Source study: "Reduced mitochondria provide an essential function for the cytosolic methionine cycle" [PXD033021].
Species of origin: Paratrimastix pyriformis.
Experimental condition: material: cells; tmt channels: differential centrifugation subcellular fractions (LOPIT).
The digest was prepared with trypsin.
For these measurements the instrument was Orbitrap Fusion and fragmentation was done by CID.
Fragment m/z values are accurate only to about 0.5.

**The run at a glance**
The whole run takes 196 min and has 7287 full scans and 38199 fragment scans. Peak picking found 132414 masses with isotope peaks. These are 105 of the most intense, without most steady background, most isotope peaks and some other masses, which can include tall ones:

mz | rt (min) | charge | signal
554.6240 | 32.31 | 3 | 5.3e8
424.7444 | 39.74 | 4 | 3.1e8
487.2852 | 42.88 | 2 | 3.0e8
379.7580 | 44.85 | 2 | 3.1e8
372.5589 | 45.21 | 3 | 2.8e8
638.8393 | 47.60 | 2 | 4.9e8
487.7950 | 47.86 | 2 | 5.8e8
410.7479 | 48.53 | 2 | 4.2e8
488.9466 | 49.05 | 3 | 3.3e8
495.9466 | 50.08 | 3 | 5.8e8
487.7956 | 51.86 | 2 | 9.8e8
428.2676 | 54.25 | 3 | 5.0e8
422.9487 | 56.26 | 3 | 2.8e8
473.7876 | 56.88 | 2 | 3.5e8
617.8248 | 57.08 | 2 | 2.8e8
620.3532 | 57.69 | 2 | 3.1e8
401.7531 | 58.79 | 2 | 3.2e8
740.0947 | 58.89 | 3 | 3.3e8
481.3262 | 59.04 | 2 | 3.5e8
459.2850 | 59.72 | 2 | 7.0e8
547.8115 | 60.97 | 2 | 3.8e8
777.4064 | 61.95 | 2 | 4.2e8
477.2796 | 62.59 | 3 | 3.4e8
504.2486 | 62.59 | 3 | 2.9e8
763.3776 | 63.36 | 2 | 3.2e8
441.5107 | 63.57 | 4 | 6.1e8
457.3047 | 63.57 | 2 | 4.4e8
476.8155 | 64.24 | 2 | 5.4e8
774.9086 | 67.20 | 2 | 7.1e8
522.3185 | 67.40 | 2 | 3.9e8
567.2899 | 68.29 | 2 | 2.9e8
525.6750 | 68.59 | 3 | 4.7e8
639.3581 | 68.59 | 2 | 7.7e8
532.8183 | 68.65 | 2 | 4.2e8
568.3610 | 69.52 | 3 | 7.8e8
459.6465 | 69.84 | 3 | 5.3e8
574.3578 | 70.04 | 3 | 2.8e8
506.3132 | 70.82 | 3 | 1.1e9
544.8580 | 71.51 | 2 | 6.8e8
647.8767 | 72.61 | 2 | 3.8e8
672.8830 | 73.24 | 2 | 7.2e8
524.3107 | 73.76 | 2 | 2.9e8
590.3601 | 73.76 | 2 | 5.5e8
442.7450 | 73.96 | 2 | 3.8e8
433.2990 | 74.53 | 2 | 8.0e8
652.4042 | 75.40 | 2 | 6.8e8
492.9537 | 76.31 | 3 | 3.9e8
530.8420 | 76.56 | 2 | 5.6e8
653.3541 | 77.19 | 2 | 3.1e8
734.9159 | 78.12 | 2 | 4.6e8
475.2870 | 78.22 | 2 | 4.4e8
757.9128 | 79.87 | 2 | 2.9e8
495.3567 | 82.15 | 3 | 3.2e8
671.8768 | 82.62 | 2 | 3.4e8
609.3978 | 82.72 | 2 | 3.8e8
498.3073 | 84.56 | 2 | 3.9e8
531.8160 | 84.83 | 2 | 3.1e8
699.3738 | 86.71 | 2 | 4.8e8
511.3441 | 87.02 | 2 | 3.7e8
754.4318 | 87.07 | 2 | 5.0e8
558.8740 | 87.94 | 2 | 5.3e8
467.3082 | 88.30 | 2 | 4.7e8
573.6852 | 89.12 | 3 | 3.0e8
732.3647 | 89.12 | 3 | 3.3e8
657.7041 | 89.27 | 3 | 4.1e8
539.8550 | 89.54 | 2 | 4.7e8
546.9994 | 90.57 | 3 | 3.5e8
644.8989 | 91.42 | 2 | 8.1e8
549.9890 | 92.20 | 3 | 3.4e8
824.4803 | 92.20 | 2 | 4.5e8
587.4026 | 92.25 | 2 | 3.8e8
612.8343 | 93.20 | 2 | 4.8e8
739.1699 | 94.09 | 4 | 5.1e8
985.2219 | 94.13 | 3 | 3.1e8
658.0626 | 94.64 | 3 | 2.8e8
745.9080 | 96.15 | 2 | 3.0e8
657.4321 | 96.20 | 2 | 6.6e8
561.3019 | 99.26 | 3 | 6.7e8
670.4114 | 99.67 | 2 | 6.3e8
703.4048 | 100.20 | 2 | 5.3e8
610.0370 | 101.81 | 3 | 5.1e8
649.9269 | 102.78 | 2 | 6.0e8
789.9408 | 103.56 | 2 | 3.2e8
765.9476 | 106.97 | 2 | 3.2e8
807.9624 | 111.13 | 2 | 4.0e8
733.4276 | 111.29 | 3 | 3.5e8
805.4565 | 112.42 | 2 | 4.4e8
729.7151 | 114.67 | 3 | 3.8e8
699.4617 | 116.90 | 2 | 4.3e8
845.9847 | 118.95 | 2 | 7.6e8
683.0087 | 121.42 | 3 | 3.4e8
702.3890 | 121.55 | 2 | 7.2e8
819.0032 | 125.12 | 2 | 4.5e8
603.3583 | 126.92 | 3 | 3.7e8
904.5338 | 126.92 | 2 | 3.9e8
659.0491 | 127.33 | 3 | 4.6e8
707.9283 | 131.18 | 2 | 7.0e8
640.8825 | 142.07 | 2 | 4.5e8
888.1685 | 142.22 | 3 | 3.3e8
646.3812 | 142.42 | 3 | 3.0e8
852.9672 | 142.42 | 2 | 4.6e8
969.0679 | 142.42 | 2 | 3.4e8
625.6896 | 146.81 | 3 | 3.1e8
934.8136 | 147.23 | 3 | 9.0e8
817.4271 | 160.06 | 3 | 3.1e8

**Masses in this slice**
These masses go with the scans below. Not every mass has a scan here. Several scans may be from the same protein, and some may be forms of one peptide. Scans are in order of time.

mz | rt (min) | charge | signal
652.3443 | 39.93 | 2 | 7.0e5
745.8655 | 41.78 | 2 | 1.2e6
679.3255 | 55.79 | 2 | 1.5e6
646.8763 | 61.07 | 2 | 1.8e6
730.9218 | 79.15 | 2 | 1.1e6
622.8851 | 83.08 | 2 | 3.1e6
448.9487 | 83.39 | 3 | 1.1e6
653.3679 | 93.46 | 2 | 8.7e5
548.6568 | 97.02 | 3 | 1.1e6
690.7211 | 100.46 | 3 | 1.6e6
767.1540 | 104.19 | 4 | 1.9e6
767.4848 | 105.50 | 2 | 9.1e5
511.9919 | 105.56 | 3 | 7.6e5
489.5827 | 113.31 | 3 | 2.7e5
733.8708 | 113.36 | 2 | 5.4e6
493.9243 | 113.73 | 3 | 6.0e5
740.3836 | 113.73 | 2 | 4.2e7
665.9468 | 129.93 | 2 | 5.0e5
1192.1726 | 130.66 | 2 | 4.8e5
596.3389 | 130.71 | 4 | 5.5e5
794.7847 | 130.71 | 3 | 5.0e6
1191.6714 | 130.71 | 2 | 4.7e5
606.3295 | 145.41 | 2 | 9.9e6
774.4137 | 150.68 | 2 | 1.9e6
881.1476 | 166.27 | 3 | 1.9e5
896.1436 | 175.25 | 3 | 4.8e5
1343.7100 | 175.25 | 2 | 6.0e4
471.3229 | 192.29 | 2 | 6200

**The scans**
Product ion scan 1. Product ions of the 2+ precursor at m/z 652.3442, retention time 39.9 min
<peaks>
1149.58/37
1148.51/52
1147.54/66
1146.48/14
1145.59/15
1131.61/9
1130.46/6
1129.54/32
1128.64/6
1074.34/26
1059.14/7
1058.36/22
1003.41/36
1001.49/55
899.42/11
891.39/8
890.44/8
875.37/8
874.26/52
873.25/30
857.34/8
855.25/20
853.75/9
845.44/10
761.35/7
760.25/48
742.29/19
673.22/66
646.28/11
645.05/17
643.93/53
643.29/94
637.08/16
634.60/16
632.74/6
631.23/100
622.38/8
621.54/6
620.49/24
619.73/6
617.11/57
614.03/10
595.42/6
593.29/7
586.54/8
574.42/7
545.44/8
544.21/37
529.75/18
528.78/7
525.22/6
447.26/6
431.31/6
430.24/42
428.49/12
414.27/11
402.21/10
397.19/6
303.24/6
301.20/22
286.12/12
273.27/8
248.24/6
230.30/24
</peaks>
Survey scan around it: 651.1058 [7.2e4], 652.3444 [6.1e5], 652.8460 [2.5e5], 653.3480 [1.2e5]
What it could be:
* (+229.16)-AENESLQGAR, 0.99
Ion assignments:
- y3-NH3, 286.12
- b1, 301.20
- y3, 303.24
- a2, 402.21
- b2, 430.24
- y5 or b3, 544.21
- y6, 631.23
- precursor-H2O(2+), 643.29
- b4, 673.22
- b5-H2O or y7-H2O, 742.29
- y7, 760.25
- y7 13C, 761.35
- b6-H2O, 855.25
- y8-NH3, 857.34
- b6, 873.25
- y8, 874.26
- y8 13C, 875.37
- b7, 1001.49
- y9, 1003.41
- b8, 1058.36
- b9, 1129.54
- b9 13C, 1130.46

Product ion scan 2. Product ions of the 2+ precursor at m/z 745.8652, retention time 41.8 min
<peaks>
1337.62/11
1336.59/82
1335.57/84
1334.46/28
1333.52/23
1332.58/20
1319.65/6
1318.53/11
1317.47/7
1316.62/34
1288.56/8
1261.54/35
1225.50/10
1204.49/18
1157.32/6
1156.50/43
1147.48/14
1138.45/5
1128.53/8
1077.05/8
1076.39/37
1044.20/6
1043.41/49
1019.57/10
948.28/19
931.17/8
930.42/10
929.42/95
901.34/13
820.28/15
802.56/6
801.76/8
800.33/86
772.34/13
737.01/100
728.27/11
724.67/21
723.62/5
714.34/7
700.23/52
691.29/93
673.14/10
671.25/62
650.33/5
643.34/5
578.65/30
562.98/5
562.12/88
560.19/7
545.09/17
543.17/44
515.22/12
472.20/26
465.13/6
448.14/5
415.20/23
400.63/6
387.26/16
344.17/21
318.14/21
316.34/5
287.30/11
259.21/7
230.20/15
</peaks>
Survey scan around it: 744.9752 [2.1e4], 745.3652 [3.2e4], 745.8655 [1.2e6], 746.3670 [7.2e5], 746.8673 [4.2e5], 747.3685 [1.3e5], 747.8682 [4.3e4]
What it could be:
* (+229.16)-GGAGAQEENLC(+57.02)R, 0.99
Ion assignments:
- a1, 259.21
- b1, 287.30
- y2-NH3, 318.14
- b2, 344.17
- a3, 387.26
- b3, 415.20
- y3, 448.14
- b4, 472.20
- a5, 515.22
- b5, 543.17
- y4-NH3, 545.09
- y4, 562.12
- y4 13C, 562.98
- a6, 643.34
- b6, 671.25
- y5-H2O, 673.14
- y5, 691.29
- precursor-H2O(2+), 737.01
- a7, 772.34
- b7, 800.33
- y6, 820.28
- a8, 901.34
- b8, 929.42
- b8 13C, 930.42
- y7, 948.28
- y8, 1019.57
- b9, 1043.41
- y9, 1076.39
- a10, 1128.53
- b10-H2O, 1138.45
- y10, 1147.48
- b10, 1156.50
- b10 13C, 1157.32
- y11, 1204.49
- a11, 1288.56
- b11, 1316.62
- b11 13C, 1317.47

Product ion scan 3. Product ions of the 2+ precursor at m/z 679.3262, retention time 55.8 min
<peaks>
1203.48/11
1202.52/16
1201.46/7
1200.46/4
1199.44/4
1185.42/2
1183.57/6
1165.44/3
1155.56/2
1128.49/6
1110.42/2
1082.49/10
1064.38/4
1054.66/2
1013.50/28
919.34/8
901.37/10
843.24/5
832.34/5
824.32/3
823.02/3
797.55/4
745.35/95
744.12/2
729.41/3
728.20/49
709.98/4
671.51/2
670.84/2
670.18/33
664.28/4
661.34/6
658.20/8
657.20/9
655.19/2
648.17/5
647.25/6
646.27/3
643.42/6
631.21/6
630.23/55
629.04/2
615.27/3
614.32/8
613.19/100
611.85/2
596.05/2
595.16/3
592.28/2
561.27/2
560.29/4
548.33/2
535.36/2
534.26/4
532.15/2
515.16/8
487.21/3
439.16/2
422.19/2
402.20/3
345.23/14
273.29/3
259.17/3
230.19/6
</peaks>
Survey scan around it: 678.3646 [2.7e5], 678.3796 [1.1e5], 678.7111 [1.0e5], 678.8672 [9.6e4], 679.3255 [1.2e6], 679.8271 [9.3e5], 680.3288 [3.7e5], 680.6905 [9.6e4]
What it could be:
* (+229.16)-DGIDDSSYTR, 0.99
Ion assignments:
- y2-NH3, 259.17
- b1, 345.23
- b2, 402.20
- y3, 439.16
- a3, 487.21
- b3, 515.16
- y5-H2O, 595.16
- y5, 613.19
- y5 13C, 614.32
- b4, 630.23
- b4 13C, 631.21
- precursor-H2O(2+), 670.18
- y6, 728.20
- b5, 745.35
- b6, 832.34
- y7, 843.24
- b7-H2O, 901.37
- b7, 919.34
- y9, 1013.50
- b8-H2O, 1064.38
- b8, 1082.49
- b9-H2O, 1165.44
- b9, 1183.57

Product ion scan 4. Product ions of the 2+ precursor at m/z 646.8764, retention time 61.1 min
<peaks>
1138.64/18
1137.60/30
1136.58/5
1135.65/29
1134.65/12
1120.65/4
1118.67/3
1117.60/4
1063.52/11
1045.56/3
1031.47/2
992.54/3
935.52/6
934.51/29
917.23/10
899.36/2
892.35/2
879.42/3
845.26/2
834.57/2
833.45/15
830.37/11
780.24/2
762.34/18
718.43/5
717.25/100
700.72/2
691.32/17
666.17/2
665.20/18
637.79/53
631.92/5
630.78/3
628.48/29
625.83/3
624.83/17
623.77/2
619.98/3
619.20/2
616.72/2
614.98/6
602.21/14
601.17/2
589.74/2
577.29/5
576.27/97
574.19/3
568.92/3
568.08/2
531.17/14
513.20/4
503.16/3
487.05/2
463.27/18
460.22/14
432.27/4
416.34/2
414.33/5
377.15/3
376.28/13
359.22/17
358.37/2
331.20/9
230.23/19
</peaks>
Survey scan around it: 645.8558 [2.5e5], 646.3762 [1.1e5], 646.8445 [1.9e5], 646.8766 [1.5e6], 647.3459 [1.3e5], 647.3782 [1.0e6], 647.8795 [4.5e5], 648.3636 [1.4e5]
What it could be:
* (+229.16)-ETAADLSK(+229.16), 0.99
Ion assignments:
- a1, 331.20
- b1 or y1-NH3, 359.22
- y1, 376.28
- y1 13C, 377.15
- a2, 432.27
- b2, 460.22
- y2, 463.27
- a3, 503.16
- b3-H2O, 513.20
- b3, 531.17
- y3, 576.27
- y3 13C, 577.29
- b4, 602.21
- precursor-H2O(2+), 637.79
- y4, 691.32
- b5, 717.25
- b5 13C, 718.43
- y5, 762.34
- b6, 830.37
- y6, 833.45
- y6 13C, 834.57
- b7-H2O, 899.36
- y7, 934.51
- y7 13C, 935.52

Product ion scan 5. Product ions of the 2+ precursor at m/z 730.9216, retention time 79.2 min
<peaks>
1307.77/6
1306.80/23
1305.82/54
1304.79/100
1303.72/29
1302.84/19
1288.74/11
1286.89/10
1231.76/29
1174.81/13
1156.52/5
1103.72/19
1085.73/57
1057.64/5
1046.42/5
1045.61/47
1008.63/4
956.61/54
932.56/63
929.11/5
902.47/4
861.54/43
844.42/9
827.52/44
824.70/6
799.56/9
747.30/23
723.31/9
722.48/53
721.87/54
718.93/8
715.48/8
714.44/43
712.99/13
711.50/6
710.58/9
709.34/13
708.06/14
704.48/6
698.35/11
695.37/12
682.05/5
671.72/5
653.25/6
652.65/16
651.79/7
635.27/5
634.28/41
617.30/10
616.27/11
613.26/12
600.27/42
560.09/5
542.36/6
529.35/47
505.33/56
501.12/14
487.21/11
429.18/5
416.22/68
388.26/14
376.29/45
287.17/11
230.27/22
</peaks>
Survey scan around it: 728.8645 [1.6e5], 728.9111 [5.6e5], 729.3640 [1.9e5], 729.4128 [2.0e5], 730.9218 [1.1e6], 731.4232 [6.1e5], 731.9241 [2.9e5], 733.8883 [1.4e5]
What it could be:
* (+229.16)-GEIANLEEK(+229.16), 0.99
Ion assignments:
- b1, 287.17
- y1, 376.29
- a2, 388.26
- b2, 416.22
- y2, 505.33
- b3, 529.35
- b4, 600.27
- y3, 634.28
- y3 13C, 635.27
- b5, 714.44
- b5 13C, 715.48
- precursor-H2O(2+), 721.87
- a6, 799.56
- b6, 827.52
- y5-NH3, 844.42
- y5, 861.54
- y6, 932.56
- b7, 956.61
- y7, 1045.61
- y7 13C, 1046.42
- a8, 1057.64
- b8, 1085.73
- y8-H2O, 1156.52
- y8, 1174.81

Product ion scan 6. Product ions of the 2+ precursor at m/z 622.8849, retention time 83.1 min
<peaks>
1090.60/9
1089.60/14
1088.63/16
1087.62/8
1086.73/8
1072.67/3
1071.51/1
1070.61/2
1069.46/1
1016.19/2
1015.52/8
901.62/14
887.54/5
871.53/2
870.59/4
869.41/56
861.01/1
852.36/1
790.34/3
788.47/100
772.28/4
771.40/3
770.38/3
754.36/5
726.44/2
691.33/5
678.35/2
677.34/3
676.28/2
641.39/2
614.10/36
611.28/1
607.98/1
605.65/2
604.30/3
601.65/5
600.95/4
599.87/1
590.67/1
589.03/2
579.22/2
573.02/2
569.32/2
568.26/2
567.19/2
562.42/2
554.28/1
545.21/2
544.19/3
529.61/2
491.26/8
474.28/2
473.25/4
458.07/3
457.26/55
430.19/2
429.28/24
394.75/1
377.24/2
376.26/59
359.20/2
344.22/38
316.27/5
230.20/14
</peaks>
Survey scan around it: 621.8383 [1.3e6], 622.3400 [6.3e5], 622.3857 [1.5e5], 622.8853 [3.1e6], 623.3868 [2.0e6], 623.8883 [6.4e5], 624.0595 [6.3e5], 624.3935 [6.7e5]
What it could be:
* (+229.16)-NLPSLDK(+229.16), 0.99
Ion assignments:
- a1, 316.27
- b1, 344.22
- y1-NH3, 359.20
- y1, 376.26
- y1 13C, 377.24
- a2, 429.28
- b2, 457.26
- b2 13C, 458.07
- y2-H2O, 473.25
- y2, 491.26
- y3, 604.30
- precursor-H2O(2+), 614.10
- b4, 641.39
- y4, 691.33
- b5, 754.36
- y5-H2O, 770.38
- y5-NH3, 771.40
- y5, 788.47
- b6, 869.41
- b6 13C, 870.59
- y6, 901.62

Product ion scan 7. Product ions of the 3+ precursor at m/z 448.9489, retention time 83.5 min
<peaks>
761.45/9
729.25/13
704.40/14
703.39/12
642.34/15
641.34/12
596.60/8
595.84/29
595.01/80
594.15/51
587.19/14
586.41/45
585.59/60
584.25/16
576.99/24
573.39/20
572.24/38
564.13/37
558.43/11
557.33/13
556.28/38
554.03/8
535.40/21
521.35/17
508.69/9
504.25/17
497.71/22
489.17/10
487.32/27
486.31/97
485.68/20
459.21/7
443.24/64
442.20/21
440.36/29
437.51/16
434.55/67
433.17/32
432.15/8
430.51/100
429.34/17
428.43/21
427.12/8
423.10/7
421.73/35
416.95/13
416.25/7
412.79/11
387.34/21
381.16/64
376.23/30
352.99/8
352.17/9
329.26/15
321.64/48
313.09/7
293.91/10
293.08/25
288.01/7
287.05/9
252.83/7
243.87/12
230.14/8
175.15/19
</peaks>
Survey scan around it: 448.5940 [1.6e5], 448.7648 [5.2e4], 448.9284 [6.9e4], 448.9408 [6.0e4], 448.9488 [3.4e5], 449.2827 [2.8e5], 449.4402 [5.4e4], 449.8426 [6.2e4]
What it could be:
* (+229.16)-VLNFRPLTR, 0.99
Ion assignments:
- y1, 175.15
- y4(2+), 243.87
- y5(2+), 321.64
- b1, 329.26
- b4(2+), 352.17
- b5(2+), 430.51
- b2, 442.20
- y4, 486.31
- y4 13C, 487.32
- y8(2+), 508.69
- b7(2+), 535.40
- b3, 556.28
- b3 13C, 557.33
- b8(2+), 585.59
- y5, 642.34
- b4, 703.39

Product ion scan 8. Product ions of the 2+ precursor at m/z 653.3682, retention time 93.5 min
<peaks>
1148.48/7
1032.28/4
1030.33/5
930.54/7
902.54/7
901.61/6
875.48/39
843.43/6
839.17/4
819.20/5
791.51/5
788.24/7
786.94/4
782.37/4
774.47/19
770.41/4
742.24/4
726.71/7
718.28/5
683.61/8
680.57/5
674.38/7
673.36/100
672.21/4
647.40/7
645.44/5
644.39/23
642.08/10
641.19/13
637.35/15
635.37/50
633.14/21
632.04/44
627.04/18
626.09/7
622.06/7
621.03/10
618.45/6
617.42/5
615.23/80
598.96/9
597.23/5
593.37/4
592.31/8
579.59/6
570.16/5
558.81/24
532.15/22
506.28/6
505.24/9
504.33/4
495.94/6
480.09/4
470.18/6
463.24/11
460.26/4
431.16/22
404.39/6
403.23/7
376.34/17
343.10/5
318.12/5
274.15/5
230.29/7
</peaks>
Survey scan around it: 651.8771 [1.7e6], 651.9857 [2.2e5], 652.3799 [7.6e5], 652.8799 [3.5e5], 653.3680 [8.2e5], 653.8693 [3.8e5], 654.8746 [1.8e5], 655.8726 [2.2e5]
What it could be:
* (+42.01)-M(+15.99)QITTPISK(+229.16), 0.99
Ion assignments:
- b2, 318.12
- y1, 376.34
- a3, 403.23
- b3, 431.16
- y2, 463.24
- b4, 532.15
- y8(2+), 558.81
- b5-H2O, 615.23
- precursor-H2O(2+), 644.39
- y4, 673.36
- y4 13C, 674.38
- y5, 774.47
- b7, 843.43
- y6, 875.48
- b8, 930.54

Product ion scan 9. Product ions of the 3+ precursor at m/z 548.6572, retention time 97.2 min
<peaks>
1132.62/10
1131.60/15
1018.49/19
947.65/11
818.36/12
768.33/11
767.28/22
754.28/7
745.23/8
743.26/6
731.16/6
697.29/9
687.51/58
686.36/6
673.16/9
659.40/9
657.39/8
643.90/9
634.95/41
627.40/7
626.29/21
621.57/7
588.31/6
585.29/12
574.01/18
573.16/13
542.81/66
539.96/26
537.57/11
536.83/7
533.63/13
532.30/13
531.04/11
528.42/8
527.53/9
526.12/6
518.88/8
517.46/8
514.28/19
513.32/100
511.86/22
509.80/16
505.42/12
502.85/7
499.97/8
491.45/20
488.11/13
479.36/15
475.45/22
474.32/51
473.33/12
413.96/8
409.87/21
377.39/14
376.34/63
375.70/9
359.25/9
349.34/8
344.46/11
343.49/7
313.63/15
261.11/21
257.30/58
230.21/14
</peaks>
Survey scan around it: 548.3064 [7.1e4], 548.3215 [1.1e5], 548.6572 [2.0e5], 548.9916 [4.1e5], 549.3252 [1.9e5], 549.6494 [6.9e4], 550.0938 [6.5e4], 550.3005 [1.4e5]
What it could be:
* (+229.16)-TAATIMEALHK(+229.16), 0.99
Ion assignments:
- y2(2+), 257.30
- b5(2+), 344.46
- y4(2+), 349.34
- y1-NH3, 359.25
- y1, 376.34
- y1 13C, 377.39
- b6(2+), 409.87
- y5(2+), 413.96
- b3, 473.33
- b7(2+), 474.32
- y6(2+), 479.36
- b8(2+), 509.80
- y2, 513.32
- y2 13C, 514.28
- precursor-H2O(3+), 542.81
- y3, 626.29
- y3 13C, 627.40
- b10(2+), 634.95
- y10(2+), 657.39
- b5, 687.51
- y4, 697.29
- b6, 818.36
- b7, 947.65
- b8, 1018.49
- b9, 1131.60
- b9 13C, 1132.62

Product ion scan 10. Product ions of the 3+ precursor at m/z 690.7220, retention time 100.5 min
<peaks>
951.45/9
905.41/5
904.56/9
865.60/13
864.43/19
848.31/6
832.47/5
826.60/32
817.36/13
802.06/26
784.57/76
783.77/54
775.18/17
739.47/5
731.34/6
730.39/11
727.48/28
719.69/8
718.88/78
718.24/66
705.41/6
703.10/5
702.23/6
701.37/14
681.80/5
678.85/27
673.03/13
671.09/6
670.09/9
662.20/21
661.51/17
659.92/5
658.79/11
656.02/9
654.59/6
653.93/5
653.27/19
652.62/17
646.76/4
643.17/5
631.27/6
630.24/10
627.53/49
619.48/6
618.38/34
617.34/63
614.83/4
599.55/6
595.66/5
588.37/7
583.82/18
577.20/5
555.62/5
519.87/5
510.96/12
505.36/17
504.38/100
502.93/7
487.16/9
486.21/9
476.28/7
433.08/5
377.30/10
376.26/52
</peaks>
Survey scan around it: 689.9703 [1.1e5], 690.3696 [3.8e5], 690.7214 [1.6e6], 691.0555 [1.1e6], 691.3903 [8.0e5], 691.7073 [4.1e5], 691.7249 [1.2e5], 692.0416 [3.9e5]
What it could be:
* (+229.16)-AASELYSSQSSLLQK(+229.16), 0.99
Ion assignments:
- y1, 376.26
- y1 13C, 377.30
- b7(2+), 476.28
- y2, 504.38
- y2 13C, 505.36
- b8-H2O(2+), 510.96
- b8(2+), 519.87
- b9(2+), 583.82
- b4, 588.37
- y3, 617.34
- b10(2+), 627.53
- b5, 701.37
- b5 13C, 702.23
- b12-H2O(2+), 718.24
- b12(2+), 727.48
- y4, 730.39
- y4 13C, 731.34
- b13(2+), 783.77
- y5, 817.36
- b6, 864.43
- b6 13C, 865.60
- y6, 904.56
- y6 13C, 905.41
- b7, 951.45

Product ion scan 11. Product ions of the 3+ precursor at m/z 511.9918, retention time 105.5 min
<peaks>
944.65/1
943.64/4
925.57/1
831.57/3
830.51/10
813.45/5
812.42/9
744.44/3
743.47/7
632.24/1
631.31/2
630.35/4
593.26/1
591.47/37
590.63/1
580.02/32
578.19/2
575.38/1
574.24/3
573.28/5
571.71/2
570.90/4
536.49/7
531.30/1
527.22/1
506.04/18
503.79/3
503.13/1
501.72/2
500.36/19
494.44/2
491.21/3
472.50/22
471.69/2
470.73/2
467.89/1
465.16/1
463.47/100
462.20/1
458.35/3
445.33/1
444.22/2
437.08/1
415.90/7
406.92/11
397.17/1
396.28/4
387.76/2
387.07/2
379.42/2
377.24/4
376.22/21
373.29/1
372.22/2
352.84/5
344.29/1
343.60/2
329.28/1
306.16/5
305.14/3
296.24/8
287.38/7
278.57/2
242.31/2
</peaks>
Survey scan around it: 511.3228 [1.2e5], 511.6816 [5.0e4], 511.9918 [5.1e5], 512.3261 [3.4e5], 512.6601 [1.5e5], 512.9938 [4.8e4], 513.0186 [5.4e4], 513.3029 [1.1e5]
What it could be:
* (+229.16)-ISTVLSIQSK(+229.16), 0.99
Ion assignments:
- y3(2+), 296.24
- y4(2+), 352.84
- b5(2+), 372.22
- y1, 376.22
- y1 13C, 377.24
- y5(2+), 396.28
- b6-H2O(2+), 406.92
- b6(2+), 415.90
- b7-H2O(2+) or y2, 463.47
- b7(2+), 472.50
- precursor-H2O(3+), 506.04
- b8(2+), 536.49
- b9-H2O(2+), 570.90
- y3-H2O, 573.28
- b9(2+), 580.02
- y3, 591.47
- b4, 630.35
- b4 13C, 631.31
- b5, 743.47
- b5 13C, 744.44
- b6-H2O, 812.42
- b6-H2O 13C, 813.45
- b6, 830.51
- b6 13C, 831.57
- b7, 943.64
- b7 13C, 944.65

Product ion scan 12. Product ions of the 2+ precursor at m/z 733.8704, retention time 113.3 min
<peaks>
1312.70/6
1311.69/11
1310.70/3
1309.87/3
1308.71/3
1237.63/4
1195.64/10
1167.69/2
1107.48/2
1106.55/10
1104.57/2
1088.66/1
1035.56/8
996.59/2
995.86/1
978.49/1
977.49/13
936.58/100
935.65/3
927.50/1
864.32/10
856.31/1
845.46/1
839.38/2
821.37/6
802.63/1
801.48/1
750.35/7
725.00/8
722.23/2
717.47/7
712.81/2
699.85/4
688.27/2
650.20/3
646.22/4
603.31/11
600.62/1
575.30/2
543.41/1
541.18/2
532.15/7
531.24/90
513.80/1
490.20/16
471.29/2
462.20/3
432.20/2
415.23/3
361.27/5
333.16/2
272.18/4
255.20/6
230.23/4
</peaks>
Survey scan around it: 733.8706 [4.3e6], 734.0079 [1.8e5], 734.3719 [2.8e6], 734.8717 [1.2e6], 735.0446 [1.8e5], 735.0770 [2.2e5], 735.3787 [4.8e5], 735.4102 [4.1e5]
What it could be:
* (+229.16)-MELFADVC(+57.02)PR, 0.99
Ion assignments:
- y2-NH3, 255.20
- y2, 272.18
- a1, 333.16
- b1, 361.27
- y3-NH3, 415.23
- y3, 432.20
- a2, 462.20
- b2, 490.20
- y4, 531.24
- y4 13C, 532.15
- b3, 603.31
- y5, 646.22
- y6, 717.47
- precursor-H2O(2+), 725.00
- b4, 750.35
- b5, 821.37
- y7, 864.32
- b6, 936.58
- y8, 977.49
- y8 13C, 978.49
- b7, 1035.56
- y9, 1106.55
- y9 13C, 1107.48
- b8, 1195.64

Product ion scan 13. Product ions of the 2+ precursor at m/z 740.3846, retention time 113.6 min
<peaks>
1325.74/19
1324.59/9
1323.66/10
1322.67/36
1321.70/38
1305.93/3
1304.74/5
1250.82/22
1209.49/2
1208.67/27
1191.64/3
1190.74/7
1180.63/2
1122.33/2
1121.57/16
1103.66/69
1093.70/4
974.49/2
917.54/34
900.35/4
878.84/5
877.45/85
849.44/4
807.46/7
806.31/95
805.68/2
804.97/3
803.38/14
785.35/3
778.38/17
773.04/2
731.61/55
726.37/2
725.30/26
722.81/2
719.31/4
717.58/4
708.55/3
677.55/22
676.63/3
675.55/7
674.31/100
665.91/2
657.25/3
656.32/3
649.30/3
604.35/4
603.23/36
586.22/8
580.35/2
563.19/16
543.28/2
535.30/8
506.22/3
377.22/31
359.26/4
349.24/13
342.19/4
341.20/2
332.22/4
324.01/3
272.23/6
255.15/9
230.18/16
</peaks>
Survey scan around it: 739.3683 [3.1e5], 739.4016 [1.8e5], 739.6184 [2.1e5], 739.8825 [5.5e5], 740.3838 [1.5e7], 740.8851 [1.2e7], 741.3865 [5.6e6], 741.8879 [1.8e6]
What it could be:
* (+229.16)-FWNEAPFSPR, 0.99
Ion assignments:
- y2-NH3, 255.15
- y2, 272.23
- y3-H2O, 341.20
- y3-NH3, 342.19
- a1, 349.24
- y3, 359.26
- b1, 377.22
- y4, 506.22
- a2, 535.30
- b2, 563.19
- y5-NH3, 586.22
- y5, 603.23
- y5 13C, 604.35
- a3, 649.30
- y6-H2O, 656.32
- y6, 674.31
- b3, 677.55
- precursor-H2O(2+), 731.61
- a4, 778.38
- y7-H2O, 785.35
- y7, 803.38
- b4, 806.31
- b4 13C, 807.46
- a5, 849.44
- b5, 877.45
- y8-NH3, 900.35
- y8, 917.54
- b6, 974.49
- y9, 1103.66
- b7, 1121.57
- a8, 1180.63
- b8-H2O, 1190.74
- b8, 1208.67
- b8 13C, 1209.49

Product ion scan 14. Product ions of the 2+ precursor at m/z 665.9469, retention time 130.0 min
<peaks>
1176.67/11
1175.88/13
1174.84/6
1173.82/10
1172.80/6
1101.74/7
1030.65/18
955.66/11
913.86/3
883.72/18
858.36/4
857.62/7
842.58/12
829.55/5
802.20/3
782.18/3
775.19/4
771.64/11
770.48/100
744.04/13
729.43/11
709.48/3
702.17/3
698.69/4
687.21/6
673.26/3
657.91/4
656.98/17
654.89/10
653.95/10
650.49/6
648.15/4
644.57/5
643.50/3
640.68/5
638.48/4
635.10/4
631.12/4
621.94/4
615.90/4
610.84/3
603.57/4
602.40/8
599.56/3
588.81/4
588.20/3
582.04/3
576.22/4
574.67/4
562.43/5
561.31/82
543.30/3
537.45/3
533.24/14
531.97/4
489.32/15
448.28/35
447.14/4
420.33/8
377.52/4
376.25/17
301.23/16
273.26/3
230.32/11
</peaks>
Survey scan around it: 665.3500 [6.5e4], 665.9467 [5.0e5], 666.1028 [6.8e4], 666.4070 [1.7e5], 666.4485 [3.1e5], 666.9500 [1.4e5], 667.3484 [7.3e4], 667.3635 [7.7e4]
What it could be:
* (+229.16)-AFLPALLK(+229.16), 0.99
Ion assignments:
- a1, 273.26
- b1, 301.23
- y1, 376.25
- a2, 420.33
- b2, 448.28
- y2, 489.32
- a3, 533.24
- b3-H2O, 543.30
- b3, 561.31
- b3 13C, 562.43
- y3, 602.40
- y3 13C, 603.57
- precursor-H2O(2+), 656.98
- b5, 729.43
- y5, 770.48
- y5 13C, 771.64
- b6, 842.58
- y6, 883.72
- b7, 955.66
- y7, 1030.65

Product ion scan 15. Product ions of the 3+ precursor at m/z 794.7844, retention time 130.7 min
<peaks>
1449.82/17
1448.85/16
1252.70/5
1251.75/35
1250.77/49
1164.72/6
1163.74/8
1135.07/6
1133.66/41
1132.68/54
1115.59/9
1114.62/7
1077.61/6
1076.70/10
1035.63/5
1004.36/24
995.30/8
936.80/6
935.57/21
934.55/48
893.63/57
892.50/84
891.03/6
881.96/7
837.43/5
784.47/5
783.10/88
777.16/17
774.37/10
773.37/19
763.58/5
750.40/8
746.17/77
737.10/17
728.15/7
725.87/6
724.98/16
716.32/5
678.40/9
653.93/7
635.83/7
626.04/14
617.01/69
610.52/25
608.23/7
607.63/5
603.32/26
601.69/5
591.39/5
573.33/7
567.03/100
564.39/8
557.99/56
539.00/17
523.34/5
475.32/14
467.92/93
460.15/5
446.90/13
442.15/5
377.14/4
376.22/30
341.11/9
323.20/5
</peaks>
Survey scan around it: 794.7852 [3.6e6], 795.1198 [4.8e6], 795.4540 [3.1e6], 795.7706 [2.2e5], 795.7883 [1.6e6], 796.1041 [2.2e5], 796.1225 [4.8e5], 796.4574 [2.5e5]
What it could be:
* (+229.16)-ITFSITPSSSPTPSFQVK(+229.16), 0.99
Ion assignments:
- y1, 376.22
- y1 13C, 377.14
- b6(2+), 446.90
- y6(2+), 467.92
- y2, 475.32
- b8(2+), 539.00
- y8(2+), 567.03
- b3, 591.39
- y3, 603.32
- y9(2+), 610.52
- b10-H2O(2+), 617.01
- b10(2+), 626.04
- y10(2+), 653.93
- b4, 678.40
- b12(2+), 724.98
- y12-H2O(2+), 737.10
- y12(2+), 746.17
- y4, 750.40
- a5, 763.58
- b13(2+) or b5-H2O, 773.37
- y5, 837.43
- b6, 892.50
- b6 13C, 893.63
- y6, 934.55
- y6 13C, 935.57
- b17-H2O(2+), 995.30
- b17(2+), 1004.36
- y7, 1035.63
- b8, 1076.70
- b8 13C, 1077.61
- y8-H2O, 1114.62
- y8-NH3, 1115.59
- y8, 1132.68
- y8 13C, 1133.66
- b9, 1163.74
- b9 13C, 1164.72
- b10, 1250.77
- b10 13C, 1251.75
- b12, 1448.85
- b12 13C, 1449.82

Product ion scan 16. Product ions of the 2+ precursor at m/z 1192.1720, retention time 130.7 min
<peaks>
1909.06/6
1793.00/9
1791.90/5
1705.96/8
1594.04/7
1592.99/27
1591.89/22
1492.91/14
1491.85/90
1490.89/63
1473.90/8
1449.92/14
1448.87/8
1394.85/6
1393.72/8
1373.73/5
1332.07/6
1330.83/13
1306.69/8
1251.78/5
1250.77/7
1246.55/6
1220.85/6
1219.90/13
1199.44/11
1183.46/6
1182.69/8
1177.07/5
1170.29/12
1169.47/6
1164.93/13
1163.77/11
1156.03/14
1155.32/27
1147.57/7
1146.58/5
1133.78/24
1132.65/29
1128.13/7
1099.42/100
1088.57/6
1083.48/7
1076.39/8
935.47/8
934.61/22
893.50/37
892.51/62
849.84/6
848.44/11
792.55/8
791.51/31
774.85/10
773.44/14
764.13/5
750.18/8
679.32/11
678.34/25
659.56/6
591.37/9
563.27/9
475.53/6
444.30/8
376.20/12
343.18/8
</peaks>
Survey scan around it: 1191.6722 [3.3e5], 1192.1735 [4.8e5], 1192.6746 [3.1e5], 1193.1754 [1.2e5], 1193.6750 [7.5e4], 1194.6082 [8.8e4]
What it could be:
* (+229.16)-ITFSITPSSSPTPSFQVK(+229.16) picked at isotope +1, 0.99
Ion assignments:
- b1, 343.18
- y1, 376.20
- b2, 444.30
- y2, 475.53
- a3, 563.27
- b3, 591.37
- b4, 678.34
- b4 13C, 679.32
- b5-H2O, 773.44
- b5, 791.51
- b5 13C, 792.55
- b6, 892.51
- b6 13C, 893.50
- y6, 934.61
- y6 13C, 935.47
- b8, 1076.39
- y8, 1132.65
- y8 13C, 1133.78
- b9, 1163.77
- precursor-H2O(2+), 1182.69
- y9, 1219.90
- y9 13C, 1220.85
- b10, 1250.77
- b10 13C, 1251.78
- y10, 1306.69
- y11, 1393.72
- y11 13C, 1394.85
- b12, 1448.87
- y12-NH3, 1473.90
- y12, 1490.89
- y13, 1591.89
- y13 13C, 1592.99
- y15, 1791.90

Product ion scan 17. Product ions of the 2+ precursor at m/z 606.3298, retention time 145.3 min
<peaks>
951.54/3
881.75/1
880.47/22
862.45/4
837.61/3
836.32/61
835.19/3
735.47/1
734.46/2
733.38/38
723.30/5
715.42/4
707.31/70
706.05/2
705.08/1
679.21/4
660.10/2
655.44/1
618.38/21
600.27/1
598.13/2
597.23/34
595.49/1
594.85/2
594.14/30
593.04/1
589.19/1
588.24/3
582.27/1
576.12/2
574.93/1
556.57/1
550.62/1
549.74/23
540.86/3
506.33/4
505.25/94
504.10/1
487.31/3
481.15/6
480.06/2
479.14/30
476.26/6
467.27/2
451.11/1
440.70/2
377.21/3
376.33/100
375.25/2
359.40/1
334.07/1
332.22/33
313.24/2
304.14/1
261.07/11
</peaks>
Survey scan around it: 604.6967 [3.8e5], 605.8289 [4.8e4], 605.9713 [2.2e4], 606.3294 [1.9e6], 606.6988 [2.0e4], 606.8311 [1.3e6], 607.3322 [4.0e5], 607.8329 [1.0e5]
What it could be:
* (+42.01)-AFAFDLEK(+229.16), 0.99
Ion assignments:
- b2, 261.07
- b3, 332.22
- y1, 376.33
- y1 13C, 377.21
- y6(2+), 476.26
- b4, 479.14
- b4 13C, 480.06
- y2-H2O, 487.31
- y2, 505.25
- y2 13C, 506.33
- y7-H2O(2+), 540.86
- y7(2+), 549.74
- b5, 594.14
- precursor-H2O(2+), 597.23
- y3, 618.38
- a6, 679.21
- b6, 707.31
- y4-H2O, 715.42
- y4, 733.38
- y4 13C, 734.46
- b7, 836.32
- y5-H2O, 862.45
- y5, 880.47
- y6, 951.54

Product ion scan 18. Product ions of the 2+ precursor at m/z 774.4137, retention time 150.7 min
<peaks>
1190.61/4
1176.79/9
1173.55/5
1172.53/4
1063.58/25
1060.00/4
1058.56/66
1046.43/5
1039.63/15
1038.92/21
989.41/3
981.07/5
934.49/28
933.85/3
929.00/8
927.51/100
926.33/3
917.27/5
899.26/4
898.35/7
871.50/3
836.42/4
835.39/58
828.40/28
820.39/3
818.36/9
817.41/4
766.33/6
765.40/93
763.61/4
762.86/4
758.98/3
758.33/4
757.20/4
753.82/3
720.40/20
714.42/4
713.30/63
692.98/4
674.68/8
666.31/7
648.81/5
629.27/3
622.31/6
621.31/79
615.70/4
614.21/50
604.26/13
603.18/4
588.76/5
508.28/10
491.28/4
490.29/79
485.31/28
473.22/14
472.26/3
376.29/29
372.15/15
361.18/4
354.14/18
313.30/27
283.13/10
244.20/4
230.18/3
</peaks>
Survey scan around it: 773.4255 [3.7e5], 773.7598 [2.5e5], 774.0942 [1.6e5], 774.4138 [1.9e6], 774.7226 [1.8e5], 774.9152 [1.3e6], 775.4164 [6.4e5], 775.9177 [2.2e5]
What it could be: no reliable match

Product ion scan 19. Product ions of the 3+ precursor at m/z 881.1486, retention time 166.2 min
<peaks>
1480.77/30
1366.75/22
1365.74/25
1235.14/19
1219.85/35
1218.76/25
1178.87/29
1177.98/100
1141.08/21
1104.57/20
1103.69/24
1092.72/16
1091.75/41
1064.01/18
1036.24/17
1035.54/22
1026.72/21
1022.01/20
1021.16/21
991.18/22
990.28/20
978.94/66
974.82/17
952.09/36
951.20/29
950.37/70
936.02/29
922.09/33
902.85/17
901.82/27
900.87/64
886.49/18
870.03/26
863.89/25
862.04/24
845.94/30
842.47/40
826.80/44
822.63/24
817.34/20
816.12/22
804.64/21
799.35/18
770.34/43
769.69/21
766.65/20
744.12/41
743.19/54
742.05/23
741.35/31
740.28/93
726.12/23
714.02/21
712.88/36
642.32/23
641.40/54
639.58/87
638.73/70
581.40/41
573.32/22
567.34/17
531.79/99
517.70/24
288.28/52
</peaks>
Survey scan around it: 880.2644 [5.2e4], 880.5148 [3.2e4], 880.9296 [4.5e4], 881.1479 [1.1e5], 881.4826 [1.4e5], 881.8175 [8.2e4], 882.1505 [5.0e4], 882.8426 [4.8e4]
What it could be:
* (+229.16)-LQGLVHGGAVDFDNFVGLLGDLR, 0.99
Ion assignments:
- y2, 288.28
- b9(2+), 531.79
- y5, 573.32
- b10(2+), 581.40
- b11(2+), 638.73
- b4, 641.40
- b4 13C, 642.32
- b12(2+), 712.88
- b5, 740.28
- b5 13C, 741.35
- y7, 743.19
- b13(2+), 770.34
- b14(2+), 826.80
- y8, 842.47
- b15(2+), 900.87
- b16(2+), 950.37
- b17(2+), 978.94
- b18(2+), 1035.54
- b19(2+), 1091.75
- y10, 1103.69
- y10 13C, 1104.57
- y22-H2O(2+), 1141.08
- b21(2+), 1177.98
- y11, 1218.76
- y12, 1365.74
- y12 13C, 1366.75
- y13, 1480.77

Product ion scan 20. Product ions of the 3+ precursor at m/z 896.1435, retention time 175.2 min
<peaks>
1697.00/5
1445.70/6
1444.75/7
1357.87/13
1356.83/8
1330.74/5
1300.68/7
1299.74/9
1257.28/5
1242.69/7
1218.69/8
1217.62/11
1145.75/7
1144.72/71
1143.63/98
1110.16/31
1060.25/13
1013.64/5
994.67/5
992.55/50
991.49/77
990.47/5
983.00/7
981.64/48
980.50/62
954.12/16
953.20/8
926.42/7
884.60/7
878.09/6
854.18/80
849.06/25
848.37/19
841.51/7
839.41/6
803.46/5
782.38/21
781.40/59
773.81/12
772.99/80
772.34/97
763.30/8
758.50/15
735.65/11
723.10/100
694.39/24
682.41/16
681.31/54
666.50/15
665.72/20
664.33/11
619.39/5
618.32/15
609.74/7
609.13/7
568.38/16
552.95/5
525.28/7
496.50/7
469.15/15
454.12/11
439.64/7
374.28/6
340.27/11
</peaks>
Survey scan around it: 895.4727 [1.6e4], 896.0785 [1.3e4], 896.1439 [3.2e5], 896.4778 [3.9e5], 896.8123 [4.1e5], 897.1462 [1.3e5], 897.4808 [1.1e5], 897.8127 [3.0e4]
What it could be:
* (+229.16)-GSPFYPLPELGGVYSPDIVFFR, 0.99
Ion assignments:
- b2, 374.28
- y3, 469.15
- y4, 568.38
- b4, 618.32
- b4 13C, 619.39
- y5-NH3, 664.33
- y5, 681.31
- y5 13C, 682.41
- b11(2+), 694.39
- b12(2+), 723.10
- y13(2+), 735.65
- b13(2+), 772.34
- b5, 781.40
- b5 13C, 782.38
- y15-H2O(2+), 839.41
- y15(2+), 848.37
- b14(2+), 854.18
- y8, 980.50
- y8 13C, 981.64
- b7, 991.49
- b7 13C, 992.55
- b17-H2O(2+), 994.67
- b18(2+), 1060.25
- y9, 1143.63
- y9 13C, 1144.72
- b9, 1217.62
- b9 13C, 1218.69
- y10, 1242.69
- y11, 1299.74
- y11 13C, 1300.68
- b10, 1330.74
- y12, 1356.83
- b12, 1444.75
- b12 13C, 1445.70

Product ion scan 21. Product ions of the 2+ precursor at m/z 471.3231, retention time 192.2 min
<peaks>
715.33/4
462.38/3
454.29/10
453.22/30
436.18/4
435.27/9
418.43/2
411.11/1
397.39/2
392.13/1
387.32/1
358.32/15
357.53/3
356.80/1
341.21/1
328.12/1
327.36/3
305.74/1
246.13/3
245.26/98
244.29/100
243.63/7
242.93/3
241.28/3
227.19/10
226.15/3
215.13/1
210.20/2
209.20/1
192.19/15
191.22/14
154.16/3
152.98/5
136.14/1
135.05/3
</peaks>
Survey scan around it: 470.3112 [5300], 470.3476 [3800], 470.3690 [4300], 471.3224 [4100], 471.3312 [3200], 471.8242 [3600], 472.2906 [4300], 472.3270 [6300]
What it could be: unknown

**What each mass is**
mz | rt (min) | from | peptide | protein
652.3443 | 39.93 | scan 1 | (+229.16)-AENESLQGAR | E3 ubiquitin protein ligase (A0ABQ8UPF6)
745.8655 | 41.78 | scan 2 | (+229.16)-GGAGAQEENLC(+57.02)R | TIGR02452 family protein (A0ABQ8UHX8)
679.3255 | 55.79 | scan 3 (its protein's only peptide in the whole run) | (+229.16)-DGIDDSSYTR | histone deacetylase (A0ABQ8URG7) (rests on one peptide)
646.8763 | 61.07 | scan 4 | (+229.16)-ETAADLSK(+229.16) | Intraflagellar transport protein 57 (A0ABQ8UKD1)
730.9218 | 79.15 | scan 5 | (+229.16)-GEIANLEEK(+229.16) | E3 ubiquitin protein ligase (A0ABQ8UPF6)
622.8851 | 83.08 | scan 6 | (+229.16)-NLPSLDK(+229.16) | StAR-related lipid transfer protein (A0ABQ8U8C8)
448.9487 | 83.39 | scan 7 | (+229.16)-VLNFRPLTR | Intraflagellar transport protein 57 (A0ABQ8UKD1)
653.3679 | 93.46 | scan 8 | (+42.01)-M(+15.99)QITTPISK(+229.16) | Integral membrane protein (A0ABQ8UJP0)
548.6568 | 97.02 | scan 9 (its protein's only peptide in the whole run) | (+229.16)-TAATIMEALHK(+229.16) | Serine/threonine-protein kinase PRP4 (A0ABQ8ULT1) (rests on one peptide)
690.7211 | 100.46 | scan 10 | (+229.16)-AASELYSSQSSLLQK(+229.16) | E3 ubiquitin protein ligase (A0ABQ8UPF6)
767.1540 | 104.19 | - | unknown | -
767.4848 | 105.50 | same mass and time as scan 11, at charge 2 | (+229.16)-ISTVLSIQSK(+229.16) | Intraflagellar transport protein 57 (A0ABQ8UKD1)
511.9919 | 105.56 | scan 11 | (+229.16)-ISTVLSIQSK(+229.16) | Intraflagellar transport protein 57 (A0ABQ8UKD1)
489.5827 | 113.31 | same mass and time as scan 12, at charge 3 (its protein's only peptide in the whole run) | (+229.16)-MELFADVC(+57.02)PR | Peptidyl-prolyl cis-trans isomerase (A0ABQ8UCK2) (rests on one peptide)
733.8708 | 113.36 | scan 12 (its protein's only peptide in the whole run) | (+229.16)-MELFADVC(+57.02)PR | Peptidyl-prolyl cis-trans isomerase (A0ABQ8UCK2) (rests on one peptide)
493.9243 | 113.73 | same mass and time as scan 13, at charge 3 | (+229.16)-FWNEAPFSPR | Integral membrane protein (A0ABQ8UJP0)
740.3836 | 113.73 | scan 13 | (+229.16)-FWNEAPFSPR | Integral membrane protein (A0ABQ8UJP0)
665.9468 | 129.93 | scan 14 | (+229.16)-AFLPALLK(+229.16) | CLIP-associating protein 1-B (A0ABQ8UWK9)
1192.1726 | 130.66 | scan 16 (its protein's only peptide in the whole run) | (+229.16)-ITFSITPSSSPTPSFQVK(+229.16) picked at isotope +1 | PSI domain-containing protein (A0ABQ8UW01) (rests on one peptide)
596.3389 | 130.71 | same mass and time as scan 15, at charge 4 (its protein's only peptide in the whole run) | (+229.16)-ITFSITPSSSPTPSFQVK(+229.16) | PSI domain-containing protein (A0ABQ8UW01) (rests on one peptide)
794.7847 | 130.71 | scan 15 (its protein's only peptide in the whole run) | (+229.16)-ITFSITPSSSPTPSFQVK(+229.16) | PSI domain-containing protein (A0ABQ8UW01) (rests on one peptide)
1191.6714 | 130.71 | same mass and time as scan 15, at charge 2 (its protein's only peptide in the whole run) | (+229.16)-ITFSITPSSSPTPSFQVK(+229.16) | PSI domain-containing protein (A0ABQ8UW01) (rests on one peptide)
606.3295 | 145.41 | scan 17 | (+42.01)-AFAFDLEK(+229.16) | StAR-related lipid transfer protein (A0ABQ8U8C8)
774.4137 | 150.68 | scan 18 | unknown | -
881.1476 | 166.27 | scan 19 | (+229.16)-LQGLVHGGAVDFDNFVGLLGDLR | CLIP-associating protein 1-B (A0ABQ8UWK9)
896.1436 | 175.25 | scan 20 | (+229.16)-GSPFYPLPELGGVYSPDIVFFR | TIGR02452 family protein (A0ABQ8UHX8)
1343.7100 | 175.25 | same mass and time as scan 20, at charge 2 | (+229.16)-GSPFYPLPELGGVYSPDIVFFR | TIGR02452 family protein (A0ABQ8UHX8)
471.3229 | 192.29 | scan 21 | unknown | -

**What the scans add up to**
- Scans 1, 5 and 10: 3 peptides of E3 ubiquitin protein ligase (PAPYR_3545, A0ABQ8UPF6). These scans cover residues 23-31, 420-429 and 781-795 of its 961 residues.
- Scans 2 and 20: 2 peptides of TIGR02452 family protein (PAPYR_5793, A0ABQ8UHX8). These scans cover residues 116-127 and 143-164 of its 302 residues.
- Scans 4, 7 and 11: 3 peptides of Intraflagellar transport protein 57 (PAPYR_6447, A0ABQ8UKD1). These scans cover residues 95-103, 308-317 and 350-357 of its 569 residues.
- Scans 6 and 17: 2 peptides of StAR-related lipid transfer protein (PAPYR_10573, A0ABQ8U8C8). These scans cover residues 2-9 and 209-215 of its 247 residues.
- Scans 8 and 13: 2 peptides of Integral membrane protein (PAPYR_6444, A0ABQ8UJP0). These scans cover residues 1-9 and 161-170 of its 176 residues.
- Scans 14 and 19: 2 peptides of CLIP-associating protein 1-B (PAPYR_1317, A0ABQ8UWK9). These scans cover residues 163-170 and 416-438 of its 999 residues.